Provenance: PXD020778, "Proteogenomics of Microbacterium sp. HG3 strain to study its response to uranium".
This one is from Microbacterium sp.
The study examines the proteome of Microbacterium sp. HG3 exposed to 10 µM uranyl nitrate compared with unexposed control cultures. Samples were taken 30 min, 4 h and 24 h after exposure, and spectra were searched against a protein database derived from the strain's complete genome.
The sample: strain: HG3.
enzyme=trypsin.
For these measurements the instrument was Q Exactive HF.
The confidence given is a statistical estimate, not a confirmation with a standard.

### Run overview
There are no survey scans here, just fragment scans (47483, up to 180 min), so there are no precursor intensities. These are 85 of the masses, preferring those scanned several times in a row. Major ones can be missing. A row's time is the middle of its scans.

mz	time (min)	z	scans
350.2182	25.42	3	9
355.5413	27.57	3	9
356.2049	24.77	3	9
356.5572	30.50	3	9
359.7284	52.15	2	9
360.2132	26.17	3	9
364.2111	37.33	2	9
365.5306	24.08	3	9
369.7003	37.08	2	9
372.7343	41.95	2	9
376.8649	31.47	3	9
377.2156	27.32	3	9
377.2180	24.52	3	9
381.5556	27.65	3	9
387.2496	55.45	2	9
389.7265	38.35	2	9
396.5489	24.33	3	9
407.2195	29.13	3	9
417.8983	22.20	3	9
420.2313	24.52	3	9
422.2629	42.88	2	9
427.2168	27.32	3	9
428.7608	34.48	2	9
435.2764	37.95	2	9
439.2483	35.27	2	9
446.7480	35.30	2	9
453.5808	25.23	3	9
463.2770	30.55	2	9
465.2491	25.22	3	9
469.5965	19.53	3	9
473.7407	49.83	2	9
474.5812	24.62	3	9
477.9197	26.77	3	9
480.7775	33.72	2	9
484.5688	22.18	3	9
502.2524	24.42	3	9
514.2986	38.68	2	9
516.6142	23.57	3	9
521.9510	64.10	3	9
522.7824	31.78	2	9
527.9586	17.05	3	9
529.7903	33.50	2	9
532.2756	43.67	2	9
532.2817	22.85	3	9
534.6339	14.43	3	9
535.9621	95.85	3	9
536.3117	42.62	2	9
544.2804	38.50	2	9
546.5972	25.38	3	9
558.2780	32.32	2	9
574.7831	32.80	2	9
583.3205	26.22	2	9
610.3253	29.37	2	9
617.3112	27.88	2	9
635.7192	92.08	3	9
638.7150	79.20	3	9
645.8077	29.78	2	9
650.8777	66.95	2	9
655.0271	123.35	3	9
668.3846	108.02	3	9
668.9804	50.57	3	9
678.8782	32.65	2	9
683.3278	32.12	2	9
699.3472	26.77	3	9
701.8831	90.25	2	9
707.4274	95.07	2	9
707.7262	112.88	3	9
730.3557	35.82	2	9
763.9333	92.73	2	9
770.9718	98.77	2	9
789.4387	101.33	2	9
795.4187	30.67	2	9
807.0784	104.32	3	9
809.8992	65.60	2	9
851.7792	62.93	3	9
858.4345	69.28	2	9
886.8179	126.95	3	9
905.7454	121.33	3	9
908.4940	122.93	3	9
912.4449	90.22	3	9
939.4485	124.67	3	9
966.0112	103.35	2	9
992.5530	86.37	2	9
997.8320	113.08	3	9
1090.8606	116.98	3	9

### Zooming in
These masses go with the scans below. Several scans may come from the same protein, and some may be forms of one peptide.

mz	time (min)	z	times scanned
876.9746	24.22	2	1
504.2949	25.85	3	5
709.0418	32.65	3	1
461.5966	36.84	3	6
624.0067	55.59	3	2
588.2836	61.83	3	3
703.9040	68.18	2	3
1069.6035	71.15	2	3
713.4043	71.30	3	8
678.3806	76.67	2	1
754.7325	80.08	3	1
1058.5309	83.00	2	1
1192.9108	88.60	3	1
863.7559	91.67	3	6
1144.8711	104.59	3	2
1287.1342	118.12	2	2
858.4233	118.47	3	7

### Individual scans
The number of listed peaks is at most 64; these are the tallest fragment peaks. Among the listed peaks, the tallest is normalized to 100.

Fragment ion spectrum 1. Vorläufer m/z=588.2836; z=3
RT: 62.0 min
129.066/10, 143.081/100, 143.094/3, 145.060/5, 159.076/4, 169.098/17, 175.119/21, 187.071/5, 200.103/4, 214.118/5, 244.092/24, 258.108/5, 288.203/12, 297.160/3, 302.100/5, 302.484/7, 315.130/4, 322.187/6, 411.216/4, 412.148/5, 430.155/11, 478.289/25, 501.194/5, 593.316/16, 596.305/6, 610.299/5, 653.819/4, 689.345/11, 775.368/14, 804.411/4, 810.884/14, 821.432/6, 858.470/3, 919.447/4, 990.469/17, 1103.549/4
Candidate peptides: {"AAAGDADAIADLDDRFR": "99%"}
Annotated peaks: internal AG at 129.07, b2+ at 143.08, internal DA-CO at 159.08, y1+ at 175.12, internal DA at 187.07, internal AAG at 200.10, b3+ at 214.12, internal AGD at 244.09, internal ADA at 258.11, y4++ at 297.16, internal DAD at 302.10, internal AAGD at 315.13, y2+ at 322.19, y6++ at 411.22, y3+ at 478.29, y4+ at 593.32, y10++ at 596.31, y11++ at 653.82, y12++ at 689.35, y14++ at 775.37, y6-NH3+ at 804.41, y15++ at 810.88, y6+ at 821.43, y8-NH3+ at 990.47, y9-NH3+ at 1103.55

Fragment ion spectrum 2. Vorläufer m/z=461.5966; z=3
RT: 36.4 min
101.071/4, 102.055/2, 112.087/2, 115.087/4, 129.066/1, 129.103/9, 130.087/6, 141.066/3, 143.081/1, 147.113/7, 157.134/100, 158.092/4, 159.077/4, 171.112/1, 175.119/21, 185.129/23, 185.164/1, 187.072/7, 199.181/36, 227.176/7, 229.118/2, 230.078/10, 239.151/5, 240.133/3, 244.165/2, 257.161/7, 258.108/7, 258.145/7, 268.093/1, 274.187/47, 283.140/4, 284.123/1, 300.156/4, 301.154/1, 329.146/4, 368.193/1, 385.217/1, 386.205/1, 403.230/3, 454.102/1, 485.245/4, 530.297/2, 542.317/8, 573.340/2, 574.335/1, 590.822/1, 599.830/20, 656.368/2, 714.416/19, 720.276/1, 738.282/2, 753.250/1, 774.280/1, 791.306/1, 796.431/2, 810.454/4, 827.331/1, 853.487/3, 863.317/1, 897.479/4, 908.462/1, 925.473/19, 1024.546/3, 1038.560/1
Candidate peptides: {"ALDNVRPTLEVR": "99%"}
Source protein: 30S ribosomal protein S7 (rpsG, A0ACD4B4C4, Microbacterium maritypicum)
Annotated peaks: immonium E at 102.06, immonium R-NH3 at 112.09, a2+ at 157.13, y1-NH3+ at 158.09, y1+ at 175.12, b2+ at 185.13, internal LD at 229.12, internal DN at 230.08, y2-NH3+ at 257.16, y2+ at 274.19, b3+ at 300.16, internal DNV at 329.15, y3-H2O+ at 385.22, y3-NH3+ at 386.21, y3+ at 403.23, internal DNVR at 485.25, y9++ at 542.32, y10-H2O++ at 590.82, y10++ at 599.83, y11++ at 656.37, y6+ at 714.42, y7-NH3+ at 853.49

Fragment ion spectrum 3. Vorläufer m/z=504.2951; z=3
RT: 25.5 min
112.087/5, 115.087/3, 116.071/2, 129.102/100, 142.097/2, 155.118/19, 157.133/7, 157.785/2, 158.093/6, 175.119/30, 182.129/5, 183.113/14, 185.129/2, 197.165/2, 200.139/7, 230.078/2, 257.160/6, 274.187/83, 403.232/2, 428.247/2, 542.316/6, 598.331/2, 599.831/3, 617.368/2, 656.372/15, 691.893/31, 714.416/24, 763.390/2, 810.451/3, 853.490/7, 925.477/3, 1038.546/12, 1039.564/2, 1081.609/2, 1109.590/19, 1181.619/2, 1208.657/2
Compared with scan 2, this peptide measures about 128.10 Da heavier. Shared peaks include that scan's y1+, y2+, y3+, y6+, y9++, y10++ and y11++. Moved by the same mass: scan 2's b3+ to 428.25 (b4+ here).
Candidate peptides: {"KALDNVRPTLEVR": "99%"}
Source protein: 30S ribosomal protein S7 (rpsG, A0ACD4B4C4, Microbacterium maritypicum)
Annotated peaks: immonium R-NH3 at 112.09, internal AL-CO at 157.13, y1-NH3+ at 158.09, y1+ at 175.12, b2-H2O+ at 182.13, b2-NH3+ at 183.11, internal AL at 185.13, b2+ at 200.14, internal DN at 230.08, y2-NH3+ at 257.16, y2+ at 274.19, y3+ at 403.23, b4+ at 428.25, y9++ at 542.32, y10++ at 599.83, y5+ at 617.37, y11++ at 656.37, y12++ at 691.89, y6+ at 714.42, y7-NH3+ at 853.49, y10-NH3+ at 1181.62

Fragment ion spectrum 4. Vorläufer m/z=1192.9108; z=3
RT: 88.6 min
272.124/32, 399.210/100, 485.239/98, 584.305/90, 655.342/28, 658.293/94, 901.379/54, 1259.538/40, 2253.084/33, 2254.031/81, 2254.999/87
Candidate peptides: {"AEAAAAVAGASVGAQVPAAETAAAQALLEDGADGSDHRS": "60%"}
Annotated peaks: b3+ at 272.12, y3+ at 399.21, b6+ at 485.24, b7+ at 584.31, b8+ at 655.34, y6+ at 658.29, y9+ at 901.38

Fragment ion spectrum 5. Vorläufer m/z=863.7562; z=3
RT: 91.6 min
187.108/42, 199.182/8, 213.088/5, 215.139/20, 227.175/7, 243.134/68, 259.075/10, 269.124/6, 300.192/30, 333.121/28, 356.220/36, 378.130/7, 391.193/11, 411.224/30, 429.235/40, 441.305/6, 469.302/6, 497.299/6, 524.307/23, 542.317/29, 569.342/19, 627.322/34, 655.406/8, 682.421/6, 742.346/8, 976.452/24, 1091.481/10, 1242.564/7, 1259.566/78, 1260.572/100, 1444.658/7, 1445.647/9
Candidate peptides: {"SVIELILTEM(ox)GQPADAYDHVTDR": "99%"}
Annotated peaks: b2+ at 187.11, internal LI-CO at 199.18, internal LT at 215.14, internal LI at 227.18, internal IE at 243.13, b3+ at 300.19, internal M(ox)GQ at 333.12, internal IEL at 356.22, internal TEM(ox) at 378.13, y3+ at 391.19, b4-H2O+ at 411.22, b4+ at 429.24, internal LILT at 441.31, internal IELI at 469.30, b5-H2O+ at 524.31, b5+ at 542.32, y5+ at 627.32, b6+ at 655.41, y6+ at 742.35, y8+ at 976.45, y9+ at 1091.48, y11+ at 1259.57, y11+ iso1 at 1260.57, y13+ at 1444.66

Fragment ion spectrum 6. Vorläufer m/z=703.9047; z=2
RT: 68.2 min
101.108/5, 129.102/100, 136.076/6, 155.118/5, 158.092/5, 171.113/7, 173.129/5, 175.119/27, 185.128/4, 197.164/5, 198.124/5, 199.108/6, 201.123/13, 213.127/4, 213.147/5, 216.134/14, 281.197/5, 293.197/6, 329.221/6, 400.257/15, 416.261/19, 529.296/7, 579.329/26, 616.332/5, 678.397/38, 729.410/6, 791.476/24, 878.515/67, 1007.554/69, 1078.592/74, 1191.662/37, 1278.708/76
Candidate peptides: {"KSLAESIVYGALR": "50%", "KSIAESIVYGALR": "50%"}
Leucine and isoleucine cannot be told apart here.
Source protein: 30S ribosomal protein S7 (rpsG, A0ACD4B4C4, Microbacterium maritypicum)
Annotated peaks under the best match: a1+ at 101.11, immonium Y at 136.08, y1-NH3+ at 158.09, internal SL-CO at 173.13, y1+ at 175.12, internal LA at 185.13, b2-H2O+ at 198.12, b2-NH3+ at 199.11, internal SL at 201.12, b2+ at 216.13, b3+ at 329.22, b4+ at 400.26, y4+ at 416.26, b5+ at 529.30, y5+ at 579.33, b6+ at 616.33, y6+ at 678.40, b7+ at 729.41, y7+ at 791.48, y8+ at 878.52, y9+ at 1007.55, y10+ at 1078.59, y11+ at 1191.66, y12+ at 1278.71

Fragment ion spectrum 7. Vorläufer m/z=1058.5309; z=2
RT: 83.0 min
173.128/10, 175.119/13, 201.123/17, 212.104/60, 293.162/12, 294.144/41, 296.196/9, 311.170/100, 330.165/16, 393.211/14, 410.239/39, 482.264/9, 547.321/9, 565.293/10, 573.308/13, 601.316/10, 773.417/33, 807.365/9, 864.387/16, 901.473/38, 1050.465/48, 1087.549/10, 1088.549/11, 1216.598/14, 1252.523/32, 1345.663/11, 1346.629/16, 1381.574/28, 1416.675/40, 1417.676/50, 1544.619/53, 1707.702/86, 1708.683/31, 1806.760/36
Candidate peptides: {"TVEVATVAEEWGAPEASTIR": "99%"}
Annotated peaks: a2+ at 173.13, y1+ at 175.12, b2+ at 201.12, b3+ at 330.17, b5-H2O+ at 482.26, y5+ at 547.32, b6+ at 601.32, y7+ at 773.42, y9+ at 901.47, y10+ at 1087.55, y10+ iso1 at 1088.55, y11+ at 1216.60, y13+ at 1416.68, y13+ iso1 at 1417.68
Probably co-isolated: NPVVYYESDWGSEEWTR (2+), giving b2+ at 212.10, b3+ at 311.17, b4+ at 410.24, y6+ at 807.37, y7+ at 864.39, y8+ at 1050.47, y10+ at 1252.52, y11+ at 1381.57, y12+ at 1544.62, y13+ at 1707.70, y14+ at 1806.76

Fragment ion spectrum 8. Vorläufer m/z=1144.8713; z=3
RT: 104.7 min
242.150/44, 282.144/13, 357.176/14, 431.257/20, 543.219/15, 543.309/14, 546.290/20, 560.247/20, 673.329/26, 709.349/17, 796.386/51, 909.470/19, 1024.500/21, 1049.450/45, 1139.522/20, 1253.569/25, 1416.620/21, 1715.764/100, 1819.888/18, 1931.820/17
Candidate peptides: {"INMSNLC(cam)SEILQVNTPTTYNDDLSYDNIGK": "90%"}
Annotated peaks: internal LQ at 242.15, y4+ at 431.26, b5-NH3+ at 543.22, y5+ at 546.29, b5+ at 560.25, b6+ at 673.33, y6+ at 709.35, y7+ at 796.39, y8+ at 909.47, y9+ at 1024.50, b9+ at 1049.45, y10+ at 1139.52, y11+ at 1253.57, y12+ at 1416.62, y15+ at 1715.76

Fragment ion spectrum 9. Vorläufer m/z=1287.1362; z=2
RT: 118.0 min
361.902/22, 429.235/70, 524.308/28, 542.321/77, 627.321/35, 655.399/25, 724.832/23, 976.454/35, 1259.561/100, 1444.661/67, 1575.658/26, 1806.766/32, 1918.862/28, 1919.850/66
Compared with scan 5, this peptide measures about 15.99 Da lighter. Recurring here: that scan's b4+, b5+, b6+, y5+, y8+, y11+ and y13+.
Candidate peptides: {"SVIELILTEMGQPADAYDHVTDR": "90%"}
Annotated peaks: b4+ at 429.24, b5-H2O+ at 524.31, b5+ at 542.32, y5+ at 627.32, b6+ at 655.40, y8+ at 976.45, y11+ at 1259.56, y13+ at 1444.66, y14+ at 1575.66, y17+ at 1918.86

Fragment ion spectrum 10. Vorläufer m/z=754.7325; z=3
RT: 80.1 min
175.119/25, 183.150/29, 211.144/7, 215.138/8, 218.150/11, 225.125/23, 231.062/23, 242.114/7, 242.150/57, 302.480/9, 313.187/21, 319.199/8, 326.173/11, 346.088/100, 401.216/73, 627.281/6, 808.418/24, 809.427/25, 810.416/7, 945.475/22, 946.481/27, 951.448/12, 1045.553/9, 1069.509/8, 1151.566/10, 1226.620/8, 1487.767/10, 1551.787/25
Candidate peptides: {"IQATSPIPLDVHLM(ox)ITDPER": "90%"}
Source protein: Ribulose-phosphate 3-epimerase (rpe, A0AAD3X522, Microbacterium maritypicum)
Annotated peaks: y1+ at 175.12, b2-NH3+ at 225.13, b2+ at 242.15, b3+ at 313.19, internal PLD at 326.17, y3+ at 401.22, y10+ at 1226.62, y13+ at 1551.79

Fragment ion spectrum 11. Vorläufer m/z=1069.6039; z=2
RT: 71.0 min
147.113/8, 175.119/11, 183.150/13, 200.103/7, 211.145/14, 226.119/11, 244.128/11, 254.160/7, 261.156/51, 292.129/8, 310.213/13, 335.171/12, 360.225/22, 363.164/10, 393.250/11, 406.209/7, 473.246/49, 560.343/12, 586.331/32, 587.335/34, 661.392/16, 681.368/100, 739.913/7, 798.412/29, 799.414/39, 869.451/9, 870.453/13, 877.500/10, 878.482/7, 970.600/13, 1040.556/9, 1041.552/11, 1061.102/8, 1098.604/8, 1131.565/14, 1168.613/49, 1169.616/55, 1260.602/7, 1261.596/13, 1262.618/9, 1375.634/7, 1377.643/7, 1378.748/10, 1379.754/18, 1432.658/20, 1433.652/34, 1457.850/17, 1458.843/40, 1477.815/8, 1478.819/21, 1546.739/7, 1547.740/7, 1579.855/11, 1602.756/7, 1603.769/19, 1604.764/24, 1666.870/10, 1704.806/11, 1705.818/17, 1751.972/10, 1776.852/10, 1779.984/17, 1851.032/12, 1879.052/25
Candidate peptides: {"RPVVNDPVYGAPIVTSLVNK": "99%"}
Source protein: 30S ribosomal protein S7 (rpsG, A0ACD4B4C4, Microbacterium maritypicum)
Annotated peaks: y1+ at 147.11, internal GAP at 226.12, y2-NH3+ at 244.13, b2+ at 254.16, y2+ at 261.16, internal YGA at 292.13, internal PIV at 310.21, y3+ at 360.23, y5+ at 560.34, y6+ at 661.39, b6+ at 681.37, b8+ at 877.50, y9+ at 970.60, b9+ at 1040.56, b9+ iso1 at 1041.55, precursor-NH3++ at 1061.10, b11+ at 1168.61, b11+ iso1 at 1169.62, b13+ at 1378.75, y14+ at 1457.85, b14+ at 1477.82
Probably co-isolated: AAGYATGLGDEGGFAPDLPSNR (2+), giving y1+ at 175.12, b3+ at 200.10, b4+ at 363.16, y4+ at 473.25, y5+ at 586.33, y7+ at 798.41, y8+ at 869.45

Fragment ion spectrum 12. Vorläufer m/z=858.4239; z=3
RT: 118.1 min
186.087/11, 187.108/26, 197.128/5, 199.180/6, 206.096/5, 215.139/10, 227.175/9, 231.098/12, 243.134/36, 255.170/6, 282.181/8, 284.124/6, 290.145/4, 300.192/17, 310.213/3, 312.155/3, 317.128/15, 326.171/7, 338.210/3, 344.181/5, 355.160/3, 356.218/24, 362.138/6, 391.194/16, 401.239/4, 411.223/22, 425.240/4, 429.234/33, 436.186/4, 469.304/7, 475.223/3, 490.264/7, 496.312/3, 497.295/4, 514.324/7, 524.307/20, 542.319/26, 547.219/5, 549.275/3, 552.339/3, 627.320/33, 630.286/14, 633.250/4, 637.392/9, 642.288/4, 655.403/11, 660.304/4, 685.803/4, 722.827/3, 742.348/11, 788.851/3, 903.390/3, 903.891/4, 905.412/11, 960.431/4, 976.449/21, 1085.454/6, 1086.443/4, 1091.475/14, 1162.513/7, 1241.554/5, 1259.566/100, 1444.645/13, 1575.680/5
The same neutral mass as scan 9, at another charge and at about the same time. Shared peaks include scan 9's b4+, b5+, b6+, y5+, y8+, y11+, y13+ and y14+.
Candidate peptides: {"SVIELILTEMGQPADAYDHVTDR": "99%"}
Annotated peaks: internal GQ at 186.09, b2+ at 187.11, internal LT-H2O at 197.13, internal LI-CO at 199.18, internal LT at 215.14, internal LI at 227.18, internal TE at 231.10, internal IE at 243.13, b3-H2O+ at 282.18, internal PAD at 284.12, y2+ at 290.15, b3+ at 300.19, internal MGQ at 317.13, internal LTE-H2O at 326.17, internal IEL-H2O at 338.21, internal LTE at 344.18, internal PADA at 355.16, internal IEL at 356.22, internal TEM at 362.14, y3+ at 391.19, a4+ at 401.24, b4-H2O+ at 411.22, b4+ at 429.23, internal IELI at 469.30, internal LTEM at 475.22, y4+ at 490.26, a5+ at 514.32, b5-H2O+ at 524.31, b5+ at 542.32, y5+ at 627.32, y11++ at 630.29, internal PADAYD at 633.25, b6-H2O+ at 637.39, b6+ at 655.40, y12-NH3++ at 685.80, y13++ at 722.83, y6+ at 742.35, y16++ at 903.39, y16++ iso1 at 903.89, y7+ at 905.41, y8+ at 976.45, y9+ at 1091.48, y10+ at 1162.51, y11-H2O+ at 1241.55, y11+ at 1259.57, y13+ at 1444.65, y14+ at 1575.68

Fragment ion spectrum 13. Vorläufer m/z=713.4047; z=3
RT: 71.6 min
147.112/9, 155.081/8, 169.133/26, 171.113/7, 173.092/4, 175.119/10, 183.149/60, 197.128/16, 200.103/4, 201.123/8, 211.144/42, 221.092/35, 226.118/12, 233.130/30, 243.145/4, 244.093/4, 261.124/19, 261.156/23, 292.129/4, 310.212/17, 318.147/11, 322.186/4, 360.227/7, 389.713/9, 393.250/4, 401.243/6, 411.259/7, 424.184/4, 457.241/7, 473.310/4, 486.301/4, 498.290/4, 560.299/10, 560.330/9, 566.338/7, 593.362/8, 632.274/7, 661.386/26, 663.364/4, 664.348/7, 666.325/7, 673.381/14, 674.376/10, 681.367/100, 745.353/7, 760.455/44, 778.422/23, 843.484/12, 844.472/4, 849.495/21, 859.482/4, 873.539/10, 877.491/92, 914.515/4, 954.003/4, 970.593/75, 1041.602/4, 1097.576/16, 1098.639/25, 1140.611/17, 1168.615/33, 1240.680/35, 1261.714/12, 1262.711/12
The same neutral mass as scan 11, in a different charge state. Shared peaks include that scan's b6+, b8+, b11+, y1+, y2+, y3+, y6+ and y9+.
Candidate peptides: {"RPVVNDPVYGAPIVTSLVNK": "99%"}
Source protein: 30S ribosomal protein S7 (rpsG, A0ACD4B4C4, Microbacterium maritypicum)
Annotated peaks: y1+ at 147.11, internal PV-CO at 169.13, internal PI-CO at 183.15, internal PV at 197.13, internal VT at 201.12, internal PI at 211.14, internal YG at 221.09, internal GAP at 226.12, y2-H2O+ at 243.15, y2+ at 261.16, internal YGA at 292.13, internal PIV at 310.21, y6-H2O++ at 322.19, y3+ at 360.23, b7++ at 389.71, internal PIVT at 411.26, y4+ at 473.31, internal PIVTS at 498.29, b5+ at 566.34, y6+ at 661.39, b6-H2O+ at 663.36, b6-NH3+ at 664.35, b6+ at 681.37, y7+ at 760.46, b7+ at 778.42, a8+ at 849.50, b8-H2O+ at 859.48, y8+ at 873.54, b8+ at 877.49, y9+ at 970.59, b10+ at 1097.58, y11+ at 1098.64, a11+ at 1140.61, b11+ at 1168.62, y12+ at 1261.71, y12+ iso1 at 1262.71

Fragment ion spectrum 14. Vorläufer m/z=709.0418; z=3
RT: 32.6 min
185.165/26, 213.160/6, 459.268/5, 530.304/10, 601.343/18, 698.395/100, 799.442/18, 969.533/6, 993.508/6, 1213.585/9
Candidate peptides: {"LVKEHEADAYGLTPAAVQGR": "90%"}
Annotated peaks: a2+ at 185.17, b2+ at 213.16, y4+ at 459.27, y5+ at 530.30, y6+ at 601.34, y7+ at 698.40, y8+ at 799.44, b9+ at 993.51, b11+ at 1213.59

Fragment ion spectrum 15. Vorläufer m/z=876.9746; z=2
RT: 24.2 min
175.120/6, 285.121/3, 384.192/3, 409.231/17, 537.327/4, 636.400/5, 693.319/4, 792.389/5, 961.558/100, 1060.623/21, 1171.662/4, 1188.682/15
Candidate peptides: {"VGGSTYQVPVEVKPHR": "90%"}
Source protein: 30S ribosomal protein S7 (rpsG, A0ACD4B4C4, Microbacterium maritypicum)
Annotated peaks: y1+ at 175.12, b5-H2O+ at 384.19, y3+ at 409.23, y4+ at 537.33, y5+ at 636.40, b7+ at 693.32, b8+ at 792.39, y8+ at 961.56, y9+ at 1060.62, y10-NH3+ at 1171.66, y10+ at 1188.68

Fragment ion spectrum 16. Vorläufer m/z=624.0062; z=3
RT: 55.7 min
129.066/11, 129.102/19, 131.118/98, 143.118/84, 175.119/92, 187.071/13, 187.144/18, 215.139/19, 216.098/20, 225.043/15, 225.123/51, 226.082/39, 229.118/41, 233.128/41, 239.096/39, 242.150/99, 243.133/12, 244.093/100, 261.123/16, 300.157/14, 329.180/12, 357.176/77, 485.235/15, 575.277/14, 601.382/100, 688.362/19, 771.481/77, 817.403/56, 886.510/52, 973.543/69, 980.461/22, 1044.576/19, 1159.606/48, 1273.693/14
Candidate peptides: {"LQNEILDASN(deam)GLGAAVKR": "99%"}
Source protein: 30S ribosomal protein S7 (rpsG, A0ACD4B4C4, Microbacterium maritypicum)
Annotated peaks: internal GA at 129.07, y1+ at 175.12, internal DA at 187.07, internal EI-CO at 215.14, internal NE-CO at 216.10, b2-NH3+ at 225.12, internal NE-H2O at 226.08, internal LD at 229.12, b2+ at 242.15, internal EI at 243.13, internal NE at 244.09, internal LDA at 300.16, internal NEI at 357.18, b4+ at 485.24, y6+ at 601.38, y8+ at 771.48, y9+ at 886.51, y10+ at 973.54, y11+ at 1044.58, y12+ at 1159.61

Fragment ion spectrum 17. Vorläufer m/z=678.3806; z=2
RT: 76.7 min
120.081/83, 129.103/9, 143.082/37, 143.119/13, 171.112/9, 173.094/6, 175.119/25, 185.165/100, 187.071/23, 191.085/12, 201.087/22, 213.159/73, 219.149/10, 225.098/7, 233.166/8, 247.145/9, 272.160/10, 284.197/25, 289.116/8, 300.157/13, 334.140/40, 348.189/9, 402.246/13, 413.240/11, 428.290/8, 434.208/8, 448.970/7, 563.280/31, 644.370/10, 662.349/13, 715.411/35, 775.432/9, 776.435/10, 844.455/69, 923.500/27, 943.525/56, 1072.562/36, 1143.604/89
Candidate peptides: {"LVAEVEAELGGIR": "99%"}
Annotated peaks: internal VA-CO at 143.12, internal VA at 171.11, internal AE-CO at 173.09, y1+ at 175.12, a2+ at 185.17, internal AE at 201.09, b2+ at 213.16, b3+ at 284.20, internal VAE at 300.16, y4+ at 402.25, b4+ at 413.24, y6+ at 644.37, y7+ at 715.41, y8+ at 844.46, y9+ at 943.53, y10+ at 1072.56, y11+ at 1143.60
Probably co-isolated: GEFVFLVGASGSGK (2+), giving b2+ at 187.07, b3+ at 334.14, y4+ at 348.19, y7+ at 563.28, y8+ at 662.35, y9+ at 775.43

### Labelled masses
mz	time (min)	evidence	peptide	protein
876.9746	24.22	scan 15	VGGSTYQVPVEVKPHR	rpsG
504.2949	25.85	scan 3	KALDNVRPTLEVR	rpsG
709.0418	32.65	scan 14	LVKEHEADAYGLTPAAVQGR	-
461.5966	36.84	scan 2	ALDNVRPTLEVR	rpsG
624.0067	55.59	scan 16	LQNEILDASN(deam)GLGAAVKR	rpsG
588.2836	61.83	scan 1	AAAGDADAIADLDDRFR	-
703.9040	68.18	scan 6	KSLAESIVYGALR (I or L uncertain)	rpsG
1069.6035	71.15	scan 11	RPVVNDPVYGAPIVTSLVNK	rpsG
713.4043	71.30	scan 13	RPVVNDPVYGAPIVTSLVNK	rpsG
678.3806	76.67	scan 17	LVAEVEAELGGIR	-
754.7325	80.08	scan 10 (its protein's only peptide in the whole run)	IQATSPIPLDVHLM(ox)ITDPER	rpe (rests on one peptide)
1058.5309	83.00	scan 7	TVEVATVAEEWGAPEASTIR	-
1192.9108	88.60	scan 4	AEAAAAVAGASVGAQVPAAETAAAQALLEDGADGSDHRS (uncertain)	-
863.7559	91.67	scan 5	SVIELILTEM(ox)GQPADAYDHVTDR	-
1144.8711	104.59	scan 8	INMSNLC(cam)SEILQVNTPTTYNDDLSYDNIGK	-
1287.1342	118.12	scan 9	SVIELILTEMGQPADAYDHVTDR	-
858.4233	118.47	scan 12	SVIELILTEMGQPADAYDHVTDR	-

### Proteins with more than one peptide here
- Scans 2, 3, 6, 11, 13, 15 and 16: 6 peptides of 30S ribosomal protein S7 (rpsG, A0ACD4B4C4, Microbacterium maritypicum). These scans cover residues 10-29, 36-48, 64-76, 80-95 and 120-137 of its 156 residues.